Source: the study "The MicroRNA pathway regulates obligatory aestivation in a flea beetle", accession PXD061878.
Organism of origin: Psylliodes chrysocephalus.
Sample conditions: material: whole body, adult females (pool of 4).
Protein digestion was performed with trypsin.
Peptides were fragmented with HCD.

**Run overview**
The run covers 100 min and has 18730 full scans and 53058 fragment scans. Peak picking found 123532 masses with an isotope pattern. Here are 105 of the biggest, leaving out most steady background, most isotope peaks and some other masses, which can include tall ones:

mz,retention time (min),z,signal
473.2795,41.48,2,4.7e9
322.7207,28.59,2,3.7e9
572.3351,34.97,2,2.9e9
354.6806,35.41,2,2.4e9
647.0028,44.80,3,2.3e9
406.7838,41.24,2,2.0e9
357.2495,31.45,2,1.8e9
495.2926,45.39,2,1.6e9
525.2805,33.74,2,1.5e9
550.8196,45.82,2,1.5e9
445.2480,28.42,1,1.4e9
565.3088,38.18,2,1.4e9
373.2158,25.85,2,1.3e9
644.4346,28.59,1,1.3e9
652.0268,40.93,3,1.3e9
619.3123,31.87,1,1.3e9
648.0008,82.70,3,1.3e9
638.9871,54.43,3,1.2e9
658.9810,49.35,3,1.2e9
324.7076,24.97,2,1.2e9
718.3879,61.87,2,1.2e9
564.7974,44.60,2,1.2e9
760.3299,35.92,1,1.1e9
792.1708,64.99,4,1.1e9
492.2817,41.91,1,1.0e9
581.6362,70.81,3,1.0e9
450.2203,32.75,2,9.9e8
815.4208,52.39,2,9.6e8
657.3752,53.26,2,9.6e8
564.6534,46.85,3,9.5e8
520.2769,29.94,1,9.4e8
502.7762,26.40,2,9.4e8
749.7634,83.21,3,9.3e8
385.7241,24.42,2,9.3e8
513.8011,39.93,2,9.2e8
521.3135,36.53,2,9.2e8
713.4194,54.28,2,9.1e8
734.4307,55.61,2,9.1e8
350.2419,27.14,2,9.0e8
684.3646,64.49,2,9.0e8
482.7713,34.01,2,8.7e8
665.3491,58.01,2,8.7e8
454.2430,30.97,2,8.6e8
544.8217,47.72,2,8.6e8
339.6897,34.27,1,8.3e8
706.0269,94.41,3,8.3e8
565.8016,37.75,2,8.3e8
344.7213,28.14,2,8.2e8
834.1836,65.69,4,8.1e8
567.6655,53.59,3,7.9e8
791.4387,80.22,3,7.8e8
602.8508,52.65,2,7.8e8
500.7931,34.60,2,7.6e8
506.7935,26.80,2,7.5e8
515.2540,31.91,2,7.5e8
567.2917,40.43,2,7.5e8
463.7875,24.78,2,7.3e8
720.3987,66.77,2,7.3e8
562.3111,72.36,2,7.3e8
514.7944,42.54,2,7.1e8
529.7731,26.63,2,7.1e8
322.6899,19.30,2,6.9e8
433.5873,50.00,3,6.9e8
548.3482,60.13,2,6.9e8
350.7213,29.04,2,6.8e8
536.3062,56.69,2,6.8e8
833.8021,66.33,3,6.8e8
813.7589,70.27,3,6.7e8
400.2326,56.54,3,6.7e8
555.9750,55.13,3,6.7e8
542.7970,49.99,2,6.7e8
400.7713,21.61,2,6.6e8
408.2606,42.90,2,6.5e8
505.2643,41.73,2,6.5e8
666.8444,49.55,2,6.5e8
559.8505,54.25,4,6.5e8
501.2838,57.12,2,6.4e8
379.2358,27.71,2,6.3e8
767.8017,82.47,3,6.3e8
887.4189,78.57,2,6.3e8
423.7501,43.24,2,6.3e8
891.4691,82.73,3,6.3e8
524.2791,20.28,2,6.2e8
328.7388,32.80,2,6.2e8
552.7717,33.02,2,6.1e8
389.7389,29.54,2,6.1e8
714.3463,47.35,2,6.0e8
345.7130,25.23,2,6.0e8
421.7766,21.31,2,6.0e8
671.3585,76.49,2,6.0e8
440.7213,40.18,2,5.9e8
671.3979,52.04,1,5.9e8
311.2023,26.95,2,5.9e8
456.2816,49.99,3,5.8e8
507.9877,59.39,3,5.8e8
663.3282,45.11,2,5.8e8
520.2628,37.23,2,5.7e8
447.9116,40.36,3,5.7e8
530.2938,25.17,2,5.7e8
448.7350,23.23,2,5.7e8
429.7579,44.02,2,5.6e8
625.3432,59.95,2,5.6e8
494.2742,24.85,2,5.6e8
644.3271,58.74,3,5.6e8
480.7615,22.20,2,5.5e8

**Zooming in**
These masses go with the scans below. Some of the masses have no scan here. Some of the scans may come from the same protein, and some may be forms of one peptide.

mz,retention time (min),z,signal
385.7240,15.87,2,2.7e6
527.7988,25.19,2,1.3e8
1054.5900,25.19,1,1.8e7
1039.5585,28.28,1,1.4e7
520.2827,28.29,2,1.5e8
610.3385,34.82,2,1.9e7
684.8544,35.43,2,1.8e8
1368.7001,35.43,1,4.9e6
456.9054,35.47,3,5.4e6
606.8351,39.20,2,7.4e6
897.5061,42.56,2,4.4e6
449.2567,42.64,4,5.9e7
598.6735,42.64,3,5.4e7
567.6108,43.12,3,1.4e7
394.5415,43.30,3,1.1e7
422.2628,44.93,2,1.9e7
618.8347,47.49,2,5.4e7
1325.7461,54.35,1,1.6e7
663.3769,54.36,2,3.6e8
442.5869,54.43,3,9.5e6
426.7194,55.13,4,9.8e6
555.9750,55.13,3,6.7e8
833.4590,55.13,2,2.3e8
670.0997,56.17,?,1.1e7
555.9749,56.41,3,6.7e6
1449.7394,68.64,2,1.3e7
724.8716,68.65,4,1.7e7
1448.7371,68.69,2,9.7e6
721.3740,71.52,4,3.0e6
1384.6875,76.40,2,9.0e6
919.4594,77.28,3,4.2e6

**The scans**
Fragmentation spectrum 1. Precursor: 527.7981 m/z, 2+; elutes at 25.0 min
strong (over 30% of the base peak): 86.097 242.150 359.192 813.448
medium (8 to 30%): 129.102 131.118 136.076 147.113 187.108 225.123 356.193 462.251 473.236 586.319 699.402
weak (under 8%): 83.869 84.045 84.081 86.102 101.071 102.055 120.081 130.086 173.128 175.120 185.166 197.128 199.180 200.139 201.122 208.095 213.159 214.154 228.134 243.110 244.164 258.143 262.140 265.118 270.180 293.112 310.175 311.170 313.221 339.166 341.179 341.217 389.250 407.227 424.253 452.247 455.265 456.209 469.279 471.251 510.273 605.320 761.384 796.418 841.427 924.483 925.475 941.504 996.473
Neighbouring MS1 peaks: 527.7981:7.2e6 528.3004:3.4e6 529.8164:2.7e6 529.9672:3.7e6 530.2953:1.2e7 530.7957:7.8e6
Peptide matches:
* IQNLINPDK, 99%
Protein: Serpin domain-containing protein (PSYICH_LOCUS5974, A0A9P0CSX8)
Matched peaks: 84.045: Q-17 immonium, 84.081: K-17 immonium, 86.097: L/I immonium, 101.071: Q immonium, 129.102: y1-18, 130.086: y1-17, 147.113: y1, 200.139: NL-28 internal, 214.154: a2, 225.123: b2-17, 228.134: NL internal, 242.150: b2, 243.110: QN internal, 262.140: y2, 339.166: b3-17, 341.179: y3-18, 341.217: NLI internal, 356.193: b3, 359.192: y3, 407.227: y7(2+), 452.247: b4-17, 456.209: y4-17, 462.251: y8-18(2+), 469.279: b4, 471.251: y8(2+), 473.236: y4, 586.319: y5, 699.402: y6, 796.418: y7-17, 813.448: y7, 924.483: y8-17, 941.504: y8

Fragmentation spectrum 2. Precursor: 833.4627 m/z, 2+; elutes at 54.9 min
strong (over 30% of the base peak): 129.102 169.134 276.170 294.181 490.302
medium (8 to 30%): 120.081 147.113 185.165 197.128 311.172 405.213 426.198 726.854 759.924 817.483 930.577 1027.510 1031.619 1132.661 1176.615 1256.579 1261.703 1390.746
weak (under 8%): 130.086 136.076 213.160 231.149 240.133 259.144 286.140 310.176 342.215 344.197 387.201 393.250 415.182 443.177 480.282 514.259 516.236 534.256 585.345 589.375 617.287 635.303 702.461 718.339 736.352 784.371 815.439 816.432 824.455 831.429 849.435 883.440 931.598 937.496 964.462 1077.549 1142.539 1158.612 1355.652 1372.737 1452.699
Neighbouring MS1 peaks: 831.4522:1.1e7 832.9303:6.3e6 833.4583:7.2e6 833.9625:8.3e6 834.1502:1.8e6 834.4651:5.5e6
Peptide matches:
* FKEETTIDLVPVFK, 99%
Protein: Serpin domain-containing protein (PSYICH_LOCUS5974, A0A9P0CSX8)
Matched peaks: 120.081: F immonium, 129.102: y1-18, 130.086: y1-17, 147.113: y1, 169.134: VP-28 internal, 185.165: LV-28 internal, 197.128: VP internal, 213.160: LV internal, 259.144: b2-17, 276.170: b2, 294.181: y2, 344.197: PVF internal, 387.201: b3-18, 393.250: y3, 405.213: b3, 490.302: y4, 534.256: b4, 589.375: y5, 617.287: b5-18, 635.303: b5, 702.461: y6, 718.339: b6-18, 736.352: b6, 759.924: y13(2+), 817.483: y7, 824.455: p-18(2+), 831.429: b7-18, 849.435: b7, 964.462: b8, 1031.619: y9, 1077.549: b9, 1132.661: y10, 1158.612: b10-18, 1176.615: b10, 1261.703: y11, 1372.737: b12, 1390.746: y12

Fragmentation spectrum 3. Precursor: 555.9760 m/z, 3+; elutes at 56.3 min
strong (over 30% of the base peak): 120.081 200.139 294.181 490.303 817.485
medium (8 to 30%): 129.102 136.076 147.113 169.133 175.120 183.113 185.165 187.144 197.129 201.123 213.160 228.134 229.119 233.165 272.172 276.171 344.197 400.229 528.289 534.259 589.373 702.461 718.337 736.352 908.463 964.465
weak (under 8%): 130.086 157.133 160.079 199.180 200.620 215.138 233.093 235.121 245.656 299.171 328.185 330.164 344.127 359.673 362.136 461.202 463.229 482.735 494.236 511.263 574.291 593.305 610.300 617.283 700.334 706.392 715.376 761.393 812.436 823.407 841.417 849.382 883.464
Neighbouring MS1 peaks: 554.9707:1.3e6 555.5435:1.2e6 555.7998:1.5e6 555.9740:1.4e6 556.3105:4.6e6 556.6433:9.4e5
Same neutral mass as scan 2, in a different charge state. Shared peaks include that scan's b6, b8, y1, y2, y4, y5, y6 and y7.
Peptide matches:
* FKEETTIDLVPVFK, 99%
Protein: Serpin domain-containing protein (PSYICH_LOCUS5974, A0A9P0CSX8)
Matched peaks: 120.081: F immonium, 129.102: y1-18, 130.086: y1-17, 147.113: y1, 185.165: LV-28 internal, 187.144: TI-28 internal, 197.129: y3(2+), 201.123: ID-28 internal, 213.160: LV internal, 215.138: TI internal, 229.119: ID internal, 245.656: y4(2+), 276.171: b2, 294.181: y2, 328.185: DLV internal, 330.164: TID internal, 344.197: PVF internal, 359.673: b6-18(2+), 482.735: b8(2+), 490.303: y4, 534.259: b4, 589.373: y5, 702.461: y6, 718.337: b6-18, 736.352: b6, 817.485: y7, 964.465: b8

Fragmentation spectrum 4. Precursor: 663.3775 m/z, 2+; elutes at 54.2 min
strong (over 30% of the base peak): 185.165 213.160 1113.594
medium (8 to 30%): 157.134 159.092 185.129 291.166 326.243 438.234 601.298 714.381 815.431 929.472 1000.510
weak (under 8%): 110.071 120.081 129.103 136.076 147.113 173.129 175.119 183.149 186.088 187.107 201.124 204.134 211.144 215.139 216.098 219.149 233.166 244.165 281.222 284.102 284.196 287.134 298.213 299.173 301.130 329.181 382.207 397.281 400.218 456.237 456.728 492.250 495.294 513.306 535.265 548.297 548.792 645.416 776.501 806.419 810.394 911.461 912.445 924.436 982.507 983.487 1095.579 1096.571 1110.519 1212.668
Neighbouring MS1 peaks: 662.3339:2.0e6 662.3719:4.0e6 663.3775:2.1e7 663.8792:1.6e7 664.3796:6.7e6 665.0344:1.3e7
Peptide matches:
* LVLANTLYFSGK, 99%
Protein: Serpin domain-containing protein (PSYICH_LOCUS5974, A0A9P0CSX8)
Matched peaks: 120.081: F immonium, 129.103: y1-18, 136.076: Y immonium, 147.113: y1, 157.134: LA-28 internal, 185.129: LA internal, 185.165: a2, 186.088: AN internal, 187.107: y2-17, 204.134: y2, 213.160: b2, 215.139: TL internal, 216.098: NT internal, 284.196: VLA internal, 287.134: ANT internal, 291.166: y3, 299.173: LAN internal, 326.243: b3, 329.181: NTL internal, 397.281: b4, 400.218: LANT internal, 438.234: y4, 456.237: y8-18(2+), 456.728: y8-17(2+), 492.250: y9-17(2+), 548.297: y10-18(2+), 548.792: y10-17(2+), 601.298: y5, 714.381: y6, 815.431: y7, 911.461: y8-18, 912.445: y8-17, 929.472: y8, 982.507: y9-18, 983.487: y9-17, 1000.510: y9, 1095.579: y10-18, 1096.571: y10-17, 1113.594: y10, 1212.668: y11

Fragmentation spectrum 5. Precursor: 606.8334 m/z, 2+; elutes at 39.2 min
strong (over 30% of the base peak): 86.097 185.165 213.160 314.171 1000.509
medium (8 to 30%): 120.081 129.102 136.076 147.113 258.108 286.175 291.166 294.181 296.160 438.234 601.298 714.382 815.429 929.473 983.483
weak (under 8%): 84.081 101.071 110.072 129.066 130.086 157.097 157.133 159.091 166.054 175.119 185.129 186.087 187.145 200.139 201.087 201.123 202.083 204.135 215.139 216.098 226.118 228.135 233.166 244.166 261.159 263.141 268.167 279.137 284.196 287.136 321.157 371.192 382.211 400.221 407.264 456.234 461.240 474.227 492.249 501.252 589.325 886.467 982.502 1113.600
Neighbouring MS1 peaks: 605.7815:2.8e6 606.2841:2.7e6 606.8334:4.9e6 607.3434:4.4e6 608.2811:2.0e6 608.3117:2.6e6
Against scan 4, this peptide measures about 113.09 Da lighter. The peaks in common include scan 4's y3, y4, y5, y6, y7, y8, y9 and y10. Moved by the same mass: that scan's b3 to 213.160 (b2 here), b4 to 284.196 (b3 here).
Peptide matches:
* VLANTLYFSGK, 99%
Protein: Serpin domain-containing protein (PSYICH_LOCUS5974, A0A9P0CSX8)
Matched peaks: 84.081: K-17 immonium, 86.097: L/I immonium, 120.081: F immonium, 129.102: y1-18, 130.086: y1-17, 136.076: Y immonium, 147.113: y1, 157.133: LA-28 internal, 185.129: LA internal, 185.165: a2, 186.087: AN internal, 187.145: TL-28 internal, 204.135: y2, 213.160: b2, 215.139: TL internal, 216.098: NT internal, 284.196: b3, 287.136: ANT internal, 291.166: y3, 400.221: LANT internal, 438.234: y4, 456.234: y8-18(2+), 492.249: y9-17(2+), 601.298: y5, 714.382: y6, 815.429: y7, 929.473: y8, 982.502: y9-18, 983.483: y9-17, 1000.509: y9, 1113.600: y10

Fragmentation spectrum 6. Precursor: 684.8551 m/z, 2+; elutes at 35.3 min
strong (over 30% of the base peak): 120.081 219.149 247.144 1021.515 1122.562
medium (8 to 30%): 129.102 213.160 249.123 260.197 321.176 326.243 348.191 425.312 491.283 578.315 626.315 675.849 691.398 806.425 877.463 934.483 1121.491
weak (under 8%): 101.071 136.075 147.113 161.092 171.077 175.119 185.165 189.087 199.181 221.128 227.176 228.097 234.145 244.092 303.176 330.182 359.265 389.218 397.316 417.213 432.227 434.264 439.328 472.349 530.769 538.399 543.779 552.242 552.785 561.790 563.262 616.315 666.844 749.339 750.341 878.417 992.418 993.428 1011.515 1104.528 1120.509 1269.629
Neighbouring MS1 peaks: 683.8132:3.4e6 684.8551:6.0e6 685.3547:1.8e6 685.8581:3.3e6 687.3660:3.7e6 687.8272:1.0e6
Peptide matches:
* VFTSGADLSGISSK, 99%
Protein: Serpin domain-containing protein (PSYICH_LOCUS5974, A0A9P0CSX8)
Matched peaks: 120.081: F immonium, 129.102: y1-18, 147.113: y1, 161.092: TS-28 internal, 171.077: TS-18 internal, 189.087: TS internal, 219.149: a2, 221.128: FT-28 internal, 234.145: y2, 244.092: GAD internal, 247.144: b2, 249.123: FT internal, 321.176: y3, 330.182: b3-18, 348.191: b3, 417.213: b4-18, 434.264: y4, 491.283: y5, 552.785: y12-18(2+), 561.790: y12(2+), 578.315: y6, 626.315: y13-18(2+), 675.849: p-18(2+), 691.398: y7, 806.425: y8, 877.463: y9, 878.417: b9, 934.483: y10, 1021.515: y11, 1122.562: y12, 1269.629: y13

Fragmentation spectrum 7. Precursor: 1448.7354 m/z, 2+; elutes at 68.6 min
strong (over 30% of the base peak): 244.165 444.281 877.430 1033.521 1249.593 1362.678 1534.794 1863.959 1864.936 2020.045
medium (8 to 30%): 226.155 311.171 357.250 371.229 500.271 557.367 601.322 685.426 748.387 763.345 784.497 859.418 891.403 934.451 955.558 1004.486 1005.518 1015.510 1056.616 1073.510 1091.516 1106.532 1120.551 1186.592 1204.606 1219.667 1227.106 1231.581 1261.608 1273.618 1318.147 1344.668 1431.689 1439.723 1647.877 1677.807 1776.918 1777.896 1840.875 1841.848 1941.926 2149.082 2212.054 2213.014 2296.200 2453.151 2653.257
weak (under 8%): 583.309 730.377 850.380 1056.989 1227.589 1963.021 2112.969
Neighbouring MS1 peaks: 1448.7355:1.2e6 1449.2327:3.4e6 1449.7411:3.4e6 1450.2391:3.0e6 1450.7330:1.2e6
Peptide matches: unassigned

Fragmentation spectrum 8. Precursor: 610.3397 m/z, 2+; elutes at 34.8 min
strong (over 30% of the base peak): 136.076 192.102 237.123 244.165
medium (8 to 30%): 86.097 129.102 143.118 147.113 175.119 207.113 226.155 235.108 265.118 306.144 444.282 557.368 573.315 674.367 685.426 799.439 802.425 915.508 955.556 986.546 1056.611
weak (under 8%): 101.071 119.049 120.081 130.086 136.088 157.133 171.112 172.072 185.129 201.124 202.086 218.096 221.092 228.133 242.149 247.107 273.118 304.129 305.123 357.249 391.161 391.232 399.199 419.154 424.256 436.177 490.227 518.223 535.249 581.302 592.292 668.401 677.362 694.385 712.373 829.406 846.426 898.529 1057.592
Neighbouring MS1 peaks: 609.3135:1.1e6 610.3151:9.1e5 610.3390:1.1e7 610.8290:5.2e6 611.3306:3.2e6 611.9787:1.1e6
Peptide matches:
* YTGNVQISIPK, 99%
Protein: Serpin domain-containing protein (PSYICH_LOCUS5974, A0A9P0CSX8)
Matched peaks: 86.097: L/I immonium, 101.071: Q immonium, 129.102: y1-18, 130.086: y1-17, 136.076: Y immonium, 147.113: y1, 172.072: GN internal, 201.124: IS internal, 226.155: y2-18, 228.133: VQ internal, 237.123: a2, 242.149: QI internal, 244.165: y2, 247.107: b2-18, 265.118: b2, 273.118: TGN internal, 304.129: b3-18, 357.249: y3, 399.199: GNVQ internal, 419.154: b4-17, 436.177: b4, 444.282: y4, 518.223: b5-17, 535.249: b5, 557.368: y5, 668.401: y6-17, 685.426: y6, 898.529: y8, 955.556: y9, 1056.611: y10

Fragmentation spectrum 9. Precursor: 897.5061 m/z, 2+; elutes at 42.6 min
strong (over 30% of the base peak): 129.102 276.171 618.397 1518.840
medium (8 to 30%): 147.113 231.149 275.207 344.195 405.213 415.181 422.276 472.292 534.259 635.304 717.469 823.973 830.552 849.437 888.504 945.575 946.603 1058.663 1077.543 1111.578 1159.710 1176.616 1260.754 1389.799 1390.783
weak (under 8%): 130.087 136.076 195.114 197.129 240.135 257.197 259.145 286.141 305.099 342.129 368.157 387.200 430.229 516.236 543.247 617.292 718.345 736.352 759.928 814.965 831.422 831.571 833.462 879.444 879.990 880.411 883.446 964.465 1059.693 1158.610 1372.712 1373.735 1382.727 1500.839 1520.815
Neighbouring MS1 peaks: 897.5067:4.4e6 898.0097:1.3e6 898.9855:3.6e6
Against scan 2, this peptide measures about 128.09 Da heavier. The peaks in common include scan 2's b4, b5, b6, b7, b8, b9, b10 and y1. Moved by the same mass: that scan's y2 to 422.276 (y3 here), y4 to 618.397 (y5 here), y5 to 717.469 (y6 here), y6 to 830.552 (y7 here), y7 to 945.575 (y8 here).
Peptide matches:
* FKEETTIDLVPVFKK, 99%
Protein: Serpin domain-containing protein (PSYICH_LOCUS5974, A0A9P0CSX8)
Matched peaks: 129.102: y1-18, 130.087: y1-17, 147.113: y1, 197.129: VP internal, 257.197: y2-18, 259.145: b2-17, 275.207: y2, 276.171: b2, 344.195: PVF internal, 387.200: b3-18, 405.213: b3, 422.276: y3, 472.292: PVFK internal, 534.259: b4, 617.292: b5-18, 618.397: y5, 635.304: b5, 717.469: y6, 718.345: b6-18, 736.352: b6, 759.928: y13(2+), 814.965: y14-18(2+), 823.973: y14(2+), 830.552: y7, 831.422: b7-18, 849.437: b7, 888.504: p-18(2+), 945.575: y8, 964.465: b8, 1058.663: y9, 1077.543: b9, 1158.610: b10-18, 1159.710: y10, 1176.616: b10, 1260.754: y11, 1389.799: y12, 1500.839: y13-18, 1518.840: y13

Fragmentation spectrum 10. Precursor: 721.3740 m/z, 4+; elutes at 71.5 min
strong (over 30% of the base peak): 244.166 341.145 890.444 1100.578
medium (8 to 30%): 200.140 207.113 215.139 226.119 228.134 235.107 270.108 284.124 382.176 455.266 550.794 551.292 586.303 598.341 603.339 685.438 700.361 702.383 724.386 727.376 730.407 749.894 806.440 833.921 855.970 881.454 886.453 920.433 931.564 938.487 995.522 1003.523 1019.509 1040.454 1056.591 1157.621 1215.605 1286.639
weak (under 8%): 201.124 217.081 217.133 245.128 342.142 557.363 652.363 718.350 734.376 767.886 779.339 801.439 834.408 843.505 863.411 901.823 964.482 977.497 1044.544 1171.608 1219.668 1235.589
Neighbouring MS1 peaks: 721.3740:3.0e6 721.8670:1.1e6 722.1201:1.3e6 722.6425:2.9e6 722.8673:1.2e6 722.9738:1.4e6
Relative to scan 8, this peptide measures about 1662.80 Da heavier. Recurring here: scan 8's y2, y5 and y10.
Peptide matches:
* KLEDTFEGVSELSPMYTGNVQISIPK, 90%
Protein: Serpin domain-containing protein (PSYICH_LOCUS5974, A0A9P0CSX8)
Matched peaks: 244.166: y2, 557.363: y5, 718.350: b13(2+), 724.386: y13(2+), 734.376: b6, 767.886: y14(2+), 863.411: b7, 920.433: b8, 1019.509: b9, 1056.591: y10, 1219.668: y11, 1235.589: b11

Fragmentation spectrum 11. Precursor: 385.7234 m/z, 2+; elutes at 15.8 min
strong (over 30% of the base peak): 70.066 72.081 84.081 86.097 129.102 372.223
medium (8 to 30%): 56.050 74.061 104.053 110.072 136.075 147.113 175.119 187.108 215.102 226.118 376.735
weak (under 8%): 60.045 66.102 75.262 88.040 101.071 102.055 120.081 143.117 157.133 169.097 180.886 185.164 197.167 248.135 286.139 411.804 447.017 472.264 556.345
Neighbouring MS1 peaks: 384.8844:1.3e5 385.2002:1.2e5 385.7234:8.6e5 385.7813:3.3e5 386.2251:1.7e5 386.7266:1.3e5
Peptide matches:
* VDAIPQK, 30%
* anything else, 70%
Protein: Serpin domain-containing protein (PSYICH_LOCUS5974, A0A9P0CSX8), if the peptide is right
Matched peaks: 70.066: P immonium, 72.081: V immonium, 84.081: K-17 immonium, 86.097: L/I immonium, 88.040: D immonium, 101.071: Q immonium, 129.102: y1-18, 147.113: y1, 187.108: a2, 215.102: b2, 226.118: PQ internal, 286.139: b3, 372.223: y3, 556.345: y5

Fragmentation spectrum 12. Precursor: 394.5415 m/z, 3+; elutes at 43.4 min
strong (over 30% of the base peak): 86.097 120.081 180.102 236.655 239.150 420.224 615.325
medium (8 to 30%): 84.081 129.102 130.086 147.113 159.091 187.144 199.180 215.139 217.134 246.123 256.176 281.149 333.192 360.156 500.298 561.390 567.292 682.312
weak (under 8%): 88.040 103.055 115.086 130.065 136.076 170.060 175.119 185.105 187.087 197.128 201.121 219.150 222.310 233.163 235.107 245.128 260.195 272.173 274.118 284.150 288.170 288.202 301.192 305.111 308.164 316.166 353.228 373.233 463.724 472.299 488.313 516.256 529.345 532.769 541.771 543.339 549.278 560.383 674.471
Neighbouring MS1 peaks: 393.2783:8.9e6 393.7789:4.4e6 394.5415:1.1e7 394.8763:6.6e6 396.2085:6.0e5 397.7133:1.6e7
Peptide matches:
* VRPFDFSWK, 99%
Protein: Serpin domain-containing protein (PSYICH_LOCUS5974, A0A9P0CSX8)
Matched peaks: 84.081: K-17 immonium, 88.040: D immonium, 120.081: b2-17(2+), 129.102: y1-18, 130.086: y1-17, 147.113: y1, 159.091: W immonium, 217.134: PF-28 internal, 235.107: FS internal, 239.150: b2-17, 245.128: PF internal, 246.123: SW-28 internal, 256.176: b2, 274.118: SW internal, 284.150: y4(2+), 308.164: b5(2+), 316.166: y2-17, 333.192: y2, 353.228: b3, 360.156: PFD internal, 420.224: y3, 463.724: y7(2+), 472.299: a4, 500.298: b4, 516.256: RPFD internal, 532.769: y8-18(2+), 541.771: y8(2+), 549.278: y4-18, 567.292: y4, 615.325: b5, 682.312: y5

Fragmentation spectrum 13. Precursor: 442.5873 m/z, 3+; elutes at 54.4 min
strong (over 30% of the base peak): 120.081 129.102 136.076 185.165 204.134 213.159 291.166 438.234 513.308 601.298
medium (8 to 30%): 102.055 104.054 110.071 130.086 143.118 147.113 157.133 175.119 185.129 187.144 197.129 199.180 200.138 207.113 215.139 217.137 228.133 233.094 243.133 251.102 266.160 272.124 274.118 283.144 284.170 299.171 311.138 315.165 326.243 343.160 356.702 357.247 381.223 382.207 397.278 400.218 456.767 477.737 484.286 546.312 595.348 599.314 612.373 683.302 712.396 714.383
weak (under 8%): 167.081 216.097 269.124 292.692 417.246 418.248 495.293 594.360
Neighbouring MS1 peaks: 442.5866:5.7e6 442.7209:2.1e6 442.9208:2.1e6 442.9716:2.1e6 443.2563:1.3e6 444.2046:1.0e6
Same neutral mass as scan 4, in a different charge state and at about the same time. The peaks in common include that scan's b3, b4, y1, y2, y3, y4, y5 and y6.
Peptide matches:
* LVLANTLYFSGK, 99%
Protein: Serpin domain-containing protein (PSYICH_LOCUS5974, A0A9P0CSX8)
Matched peaks: 120.081: F immonium, 129.102: y1-18, 130.086: y1-17, 136.076: Y immonium, 147.113: y1, 157.133: LA-28 internal, 185.129: LA internal, 185.165: a2, 187.144: TL-28 internal, 197.129: TL-18 internal, 204.134: y2, 213.159: b2, 215.139: TL internal, 216.097: NT internal, 283.144: YF-28 internal, 291.166: y3, 299.171: LAN internal, 311.138: YF internal, 326.243: b3, 397.278: b4, 400.218: LANT internal, 438.234: y4, 594.360: b6-18, 595.348: b6-17, 601.298: y5, 612.373: b6, 714.383: y6

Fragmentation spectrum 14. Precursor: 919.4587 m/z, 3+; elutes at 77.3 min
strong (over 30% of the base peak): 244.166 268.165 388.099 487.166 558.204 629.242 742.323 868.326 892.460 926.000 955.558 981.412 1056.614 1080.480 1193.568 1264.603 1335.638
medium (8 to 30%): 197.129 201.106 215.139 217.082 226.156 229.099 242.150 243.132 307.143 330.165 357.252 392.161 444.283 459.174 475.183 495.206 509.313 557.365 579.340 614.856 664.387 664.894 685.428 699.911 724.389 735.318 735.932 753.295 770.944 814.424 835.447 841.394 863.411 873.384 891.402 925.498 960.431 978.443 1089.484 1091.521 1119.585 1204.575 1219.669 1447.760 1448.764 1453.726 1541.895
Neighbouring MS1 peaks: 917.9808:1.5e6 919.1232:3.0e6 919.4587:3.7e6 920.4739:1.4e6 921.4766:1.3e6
Peptide matches:
* LEDTFEGVSELSPMYTGNVQISIPK at M+2, 99%
Protein: Serpin domain-containing protein (PSYICH_LOCUS5974, A0A9P0CSX8)
Matched peaks: 215.139: a2, 226.156: y2-18, 243.132: b2, 244.166: y2, 330.165: a3, 357.252: y3, 392.161: PMY internal, 444.283: y4, 557.365: y5, 685.428: y6, 724.389: y13(2+), 735.318: b6, 863.411: a8, 873.384: b8-18, 891.402: b8, 955.558: y9, 960.431: b9-18, 978.443: b9, 1056.614: y10, 1089.484: b10-18, 1219.669: y11, 1447.760: y13, 1448.764: y13+i

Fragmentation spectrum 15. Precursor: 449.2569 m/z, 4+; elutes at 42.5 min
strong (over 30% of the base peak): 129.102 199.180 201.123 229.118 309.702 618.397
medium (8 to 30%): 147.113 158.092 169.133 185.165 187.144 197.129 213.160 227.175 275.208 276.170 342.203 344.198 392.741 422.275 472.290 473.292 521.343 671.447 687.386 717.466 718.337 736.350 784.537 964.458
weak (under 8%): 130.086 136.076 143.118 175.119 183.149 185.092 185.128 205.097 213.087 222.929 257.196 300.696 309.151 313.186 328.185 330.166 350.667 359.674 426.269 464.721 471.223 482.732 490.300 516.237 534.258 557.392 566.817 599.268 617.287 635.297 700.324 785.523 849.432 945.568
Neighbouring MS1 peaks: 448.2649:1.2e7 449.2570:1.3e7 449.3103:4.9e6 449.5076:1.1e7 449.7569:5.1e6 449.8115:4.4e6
Same neutral mass as scan 9, in a different charge state and at about the same time. Shared peaks include scan 9's b7, b8, y1, y2, y3, y5, y6 and y8.
Peptide matches:
* FKEETTIDLVPVFKK, 99%
Protein: Serpin domain-containing protein (PSYICH_LOCUS5974, A0A9P0CSX8)
Matched peaks: 129.102: y1-18, 130.086: y1-17, 147.113: y1, 169.133: VP-28 internal, 185.165: LV-28 internal, 197.129: VP internal, 201.123: ID-28 internal, 213.160: LV internal, 229.118: ID internal, 257.196: y2-18, 275.208: y2, 276.170: b2, 309.151: b5-18(2+), 309.702: y5(2+), 328.185: DLV internal, 330.166: TID internal, 342.203: IDL internal, 344.198: PVF internal, 359.674: b6-18(2+), 422.275: y3, 472.290: PVFK internal, 473.292: y8(2+), 482.732: b8(2+), 521.343: y4, 534.258: b4, 617.287: b5-18, 618.397: y5, 635.297: b5, 717.466: y6, 718.337: b6-18, 736.350: b6, 849.432: b7, 945.568: y8, 964.458: b8

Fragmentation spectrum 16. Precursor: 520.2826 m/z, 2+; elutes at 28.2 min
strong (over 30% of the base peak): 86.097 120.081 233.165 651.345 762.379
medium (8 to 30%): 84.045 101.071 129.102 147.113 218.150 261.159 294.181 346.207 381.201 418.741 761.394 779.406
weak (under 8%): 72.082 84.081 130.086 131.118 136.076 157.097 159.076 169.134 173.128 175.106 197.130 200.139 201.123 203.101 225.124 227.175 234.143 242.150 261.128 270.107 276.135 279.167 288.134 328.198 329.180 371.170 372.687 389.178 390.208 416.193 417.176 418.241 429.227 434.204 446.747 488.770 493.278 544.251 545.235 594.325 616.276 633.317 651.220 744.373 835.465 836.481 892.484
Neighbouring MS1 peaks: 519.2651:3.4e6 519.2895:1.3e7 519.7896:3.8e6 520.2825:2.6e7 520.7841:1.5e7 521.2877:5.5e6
Peptide matches:
* FLQGTFQAK, 99%
Protein: Serpin domain-containing protein (PSYICH_LOCUS5974, A0A9P0CSX8)
Matched peaks: 84.045: Q-17 immonium, 84.081: K-17 immonium, 86.097: L/I immonium, 101.071: Q immonium, 120.081: F immonium, 129.102: y1-18, 130.086: y1-17, 147.113: y1, 159.076: GT internal, 200.139: y2-18, 201.123: y2-17, 218.150: y2, 233.165: a2, 242.150: LQ internal, 261.159: b2, 276.135: FQ internal, 328.198: y3-18, 329.180: y3-17, 346.207: y3, 381.201: y7-18(2+), 390.208: y7(2+), 434.204: QGTF internal, 446.747: y8(2+), 493.278: y4, 594.325: y5, 651.345: y6, 761.394: y7-18, 762.379: y7-17, 779.406: y7, 892.484: y8

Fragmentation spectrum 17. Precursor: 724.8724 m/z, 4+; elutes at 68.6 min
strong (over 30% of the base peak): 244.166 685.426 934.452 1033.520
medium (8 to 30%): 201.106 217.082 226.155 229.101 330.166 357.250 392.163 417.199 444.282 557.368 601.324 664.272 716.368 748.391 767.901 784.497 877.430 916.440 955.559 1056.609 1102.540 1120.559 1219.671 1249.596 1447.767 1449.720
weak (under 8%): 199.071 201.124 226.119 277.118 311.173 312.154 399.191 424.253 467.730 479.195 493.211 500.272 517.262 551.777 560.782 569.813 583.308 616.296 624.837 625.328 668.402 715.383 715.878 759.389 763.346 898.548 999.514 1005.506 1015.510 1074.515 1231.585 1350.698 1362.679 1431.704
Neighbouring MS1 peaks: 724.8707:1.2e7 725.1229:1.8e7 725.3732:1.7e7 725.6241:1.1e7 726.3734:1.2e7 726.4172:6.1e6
Peptide matches: not identified

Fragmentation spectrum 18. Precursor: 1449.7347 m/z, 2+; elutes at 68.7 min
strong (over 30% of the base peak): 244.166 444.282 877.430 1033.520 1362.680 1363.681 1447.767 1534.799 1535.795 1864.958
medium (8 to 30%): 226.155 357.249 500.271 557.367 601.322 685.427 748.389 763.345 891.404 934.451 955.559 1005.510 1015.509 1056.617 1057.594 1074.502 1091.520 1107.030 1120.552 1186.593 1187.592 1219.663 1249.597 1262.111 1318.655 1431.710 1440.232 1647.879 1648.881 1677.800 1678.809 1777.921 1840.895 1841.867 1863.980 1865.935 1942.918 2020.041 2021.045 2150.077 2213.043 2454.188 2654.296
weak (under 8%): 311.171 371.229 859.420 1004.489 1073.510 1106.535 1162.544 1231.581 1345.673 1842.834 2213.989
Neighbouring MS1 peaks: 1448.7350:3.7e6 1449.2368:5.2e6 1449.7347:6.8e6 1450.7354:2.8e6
Compared with scan 10, the neutral mass is about 15.99 Da heavier. Recurring here: scan 10's y2, y5 and y11.
Peptide matches:
* KLEDTFEGVSELSPM[Oxidation]YTGNVQISIPK, 90%
Protein: Serpin domain-containing protein (PSYICH_LOCUS5974, A0A9P0CSX8)
Matched peaks: 226.155: y2-18, 244.166: y2, 357.249: y3, 371.229: b3, 444.282: y4, 557.367: y5, 685.427: y6, 955.559: y9, 1056.617: y10, 1106.535: b10, 1162.544: b21-18(2+), 1219.663: y11, 1842.834: b16

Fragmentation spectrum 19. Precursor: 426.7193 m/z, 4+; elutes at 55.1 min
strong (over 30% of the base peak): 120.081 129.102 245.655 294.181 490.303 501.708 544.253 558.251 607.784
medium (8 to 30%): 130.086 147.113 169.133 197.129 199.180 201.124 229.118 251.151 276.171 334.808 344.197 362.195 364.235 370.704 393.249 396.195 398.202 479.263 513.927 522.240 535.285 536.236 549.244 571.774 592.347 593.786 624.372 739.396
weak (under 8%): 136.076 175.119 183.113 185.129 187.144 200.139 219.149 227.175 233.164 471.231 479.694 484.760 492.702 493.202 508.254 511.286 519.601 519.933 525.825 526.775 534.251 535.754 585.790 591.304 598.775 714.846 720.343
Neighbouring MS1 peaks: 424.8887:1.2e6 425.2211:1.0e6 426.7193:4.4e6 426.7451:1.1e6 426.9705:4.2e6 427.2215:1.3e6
Against scan 2, this peptide measures about 37.94 Da heavier. Shared peaks include that scan's b2, b4, y1, y2, y3 and y4.
Peptide matches:
* FKEETTIDLVPVFK plus a calcium ion in place of two protons (+37.947 Da), site not determined, 90%
Protein: Serpin domain-containing protein (PSYICH_LOCUS5974, A0A9P0CSX8)
Matched peaks: 120.081: F immonium, 129.102: y1-18, 130.086: y1-17, 147.113: y1, 197.129: y3(2+), 245.655: y4(2+), 276.171: b2, 294.181: y2, 344.197: PVF internal, 393.249: y3, 484.760: y8(2+), 490.303: y4, 492.702: b8-18(2+), 493.202: b8-18(2+)+i, 501.708: b8(2+), 519.601: y13(3+), 519.933: y13(3+)+i, 526.775: y9-17(2+), 534.251: b4, 535.285: y9(2+), 549.244: b9-18(2+), 558.251: b9(2+), 598.775: b10-18(2+), 607.784: b10(2+), 714.846: y12(2+)

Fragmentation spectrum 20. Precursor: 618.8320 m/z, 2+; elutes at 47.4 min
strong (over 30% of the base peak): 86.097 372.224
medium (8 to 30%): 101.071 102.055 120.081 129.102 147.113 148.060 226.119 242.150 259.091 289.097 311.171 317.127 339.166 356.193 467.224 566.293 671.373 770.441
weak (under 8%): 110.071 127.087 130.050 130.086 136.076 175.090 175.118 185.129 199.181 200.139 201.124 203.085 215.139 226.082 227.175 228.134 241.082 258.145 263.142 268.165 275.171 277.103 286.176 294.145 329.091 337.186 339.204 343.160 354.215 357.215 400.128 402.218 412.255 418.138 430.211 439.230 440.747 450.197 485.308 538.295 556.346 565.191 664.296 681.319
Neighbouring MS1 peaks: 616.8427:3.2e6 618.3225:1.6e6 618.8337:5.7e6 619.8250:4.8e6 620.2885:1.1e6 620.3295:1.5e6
Peptide matches:
* [Gln->pyro-Glu]-QNLQVDAIPQK, 99%
Protein: Serpin domain-containing protein (PSYICH_LOCUS5974, A0A9P0CSX8)
Matched peaks: 86.097: L/I immonium, 101.071: Q immonium, 129.102: y1-18, 130.086: y1-17, 147.113: y1, 185.129: AI internal, 200.139: NL-28 internal, 226.082: b2, 226.119: PQ internal, 228.134: NL internal, 242.150: LQ internal, 258.145: y2-17, 275.171: y2, 311.171: a3, 339.166: b3, 339.204: IPQ internal, 343.160: QVD internal, 354.215: y3-18, 356.193: NLQ internal, 372.224: y3, 439.230: a4, 440.747: y8-18(2+), 450.197: b4-17, 467.224: b4, 485.308: y4, 538.295: a5, 556.346: y5, 566.293: b5, 664.296: b6-17, 671.373: y6, 681.319: b6, 770.441: y7

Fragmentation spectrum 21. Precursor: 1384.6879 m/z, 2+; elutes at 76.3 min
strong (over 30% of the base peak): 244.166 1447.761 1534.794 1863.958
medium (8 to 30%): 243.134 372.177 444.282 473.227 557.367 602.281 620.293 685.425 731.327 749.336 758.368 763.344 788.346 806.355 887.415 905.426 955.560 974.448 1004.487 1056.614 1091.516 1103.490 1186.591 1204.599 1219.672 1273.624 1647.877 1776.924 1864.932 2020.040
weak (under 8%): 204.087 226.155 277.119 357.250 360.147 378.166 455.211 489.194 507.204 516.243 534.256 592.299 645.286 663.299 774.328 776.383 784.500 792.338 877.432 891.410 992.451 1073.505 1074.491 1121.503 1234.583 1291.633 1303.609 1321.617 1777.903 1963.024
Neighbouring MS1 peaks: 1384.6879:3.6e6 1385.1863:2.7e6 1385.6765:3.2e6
Peptide matches: no peptide assigned

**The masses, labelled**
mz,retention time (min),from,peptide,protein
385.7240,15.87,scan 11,VDAIPQK (only a guess),"Serpin domain-containing protein (A0A9P0CSX8), if the peptide is right"
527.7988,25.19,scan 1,IQNLINPDK,Serpin domain-containing protein (A0A9P0CSX8)
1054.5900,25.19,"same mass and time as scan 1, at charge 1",IQNLINPDK,Serpin domain-containing protein (A0A9P0CSX8)
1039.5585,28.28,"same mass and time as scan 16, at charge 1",FLQGTFQAK,Serpin domain-containing protein (A0A9P0CSX8)
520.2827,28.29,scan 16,FLQGTFQAK,Serpin domain-containing protein (A0A9P0CSX8)
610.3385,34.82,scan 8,YTGNVQISIPK,Serpin domain-containing protein (A0A9P0CSX8)
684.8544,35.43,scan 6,VFTSGADLSGISSK,Serpin domain-containing protein (A0A9P0CSX8)
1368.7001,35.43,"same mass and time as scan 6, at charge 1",VFTSGADLSGISSK,Serpin domain-containing protein (A0A9P0CSX8)
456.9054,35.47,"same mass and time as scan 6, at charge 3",VFTSGADLSGISSK,Serpin domain-containing protein (A0A9P0CSX8)
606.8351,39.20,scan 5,VLANTLYFSGK,Serpin domain-containing protein (A0A9P0CSX8)
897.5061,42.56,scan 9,FKEETTIDLVPVFKK,Serpin domain-containing protein (A0A9P0CSX8)
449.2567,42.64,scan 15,FKEETTIDLVPVFKK,Serpin domain-containing protein (A0A9P0CSX8)
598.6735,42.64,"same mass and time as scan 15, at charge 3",FKEETTIDLVPVFKK,Serpin domain-containing protein (A0A9P0CSX8)
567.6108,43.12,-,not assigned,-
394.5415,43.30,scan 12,VRPFDFSWK,Serpin domain-containing protein (A0A9P0CSX8)
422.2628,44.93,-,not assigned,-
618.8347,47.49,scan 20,[Gln->pyro-Glu]-QNLQVDAIPQK,Serpin domain-containing protein (A0A9P0CSX8)
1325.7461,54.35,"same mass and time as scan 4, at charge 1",LVLANTLYFSGK,Serpin domain-containing protein (A0A9P0CSX8)
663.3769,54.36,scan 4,LVLANTLYFSGK,Serpin domain-containing protein (A0A9P0CSX8)
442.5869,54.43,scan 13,LVLANTLYFSGK,Serpin domain-containing protein (A0A9P0CSX8)
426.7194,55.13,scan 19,FKEETTIDLVPVFK + a calcium ion in place of two protons (+37.947 Da) (site open),Serpin domain-containing protein (A0A9P0CSX8)
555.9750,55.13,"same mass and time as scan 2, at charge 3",FKEETTIDLVPVFK,Serpin domain-containing protein (A0A9P0CSX8)
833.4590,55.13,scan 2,FKEETTIDLVPVFK,Serpin domain-containing protein (A0A9P0CSX8)
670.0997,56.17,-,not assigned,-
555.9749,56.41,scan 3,FKEETTIDLVPVFK,Serpin domain-containing protein (A0A9P0CSX8)
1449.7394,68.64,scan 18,KLEDTFEGVSELSPM[Oxidation]YTGNVQISIPK,Serpin domain-containing protein (A0A9P0CSX8)
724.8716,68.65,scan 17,not assigned,-
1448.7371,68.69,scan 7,not assigned,-
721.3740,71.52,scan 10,KLEDTFEGVSELSPMYTGNVQISIPK,Serpin domain-containing protein (A0A9P0CSX8)
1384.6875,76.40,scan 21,not assigned,-
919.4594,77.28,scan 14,LEDTFEGVSELSPMYTGNVQISIPK at M+2,Serpin domain-containing protein (A0A9P0CSX8)

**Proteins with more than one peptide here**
- Scans 1, 2, 3, 4, 5, 6, 8, 9, 10, 12, 13, 14, 15, 16, 18, 19 and 20: 12 peptides of Serpin domain-containing protein (PSYICH_LOCUS5974, A0A9P0CSX8). These scans cover residues 166-174, 181-192, 194-202, 217-225, 261-301 and 307-331 of its 389 residues. Scan 11 may belong here too.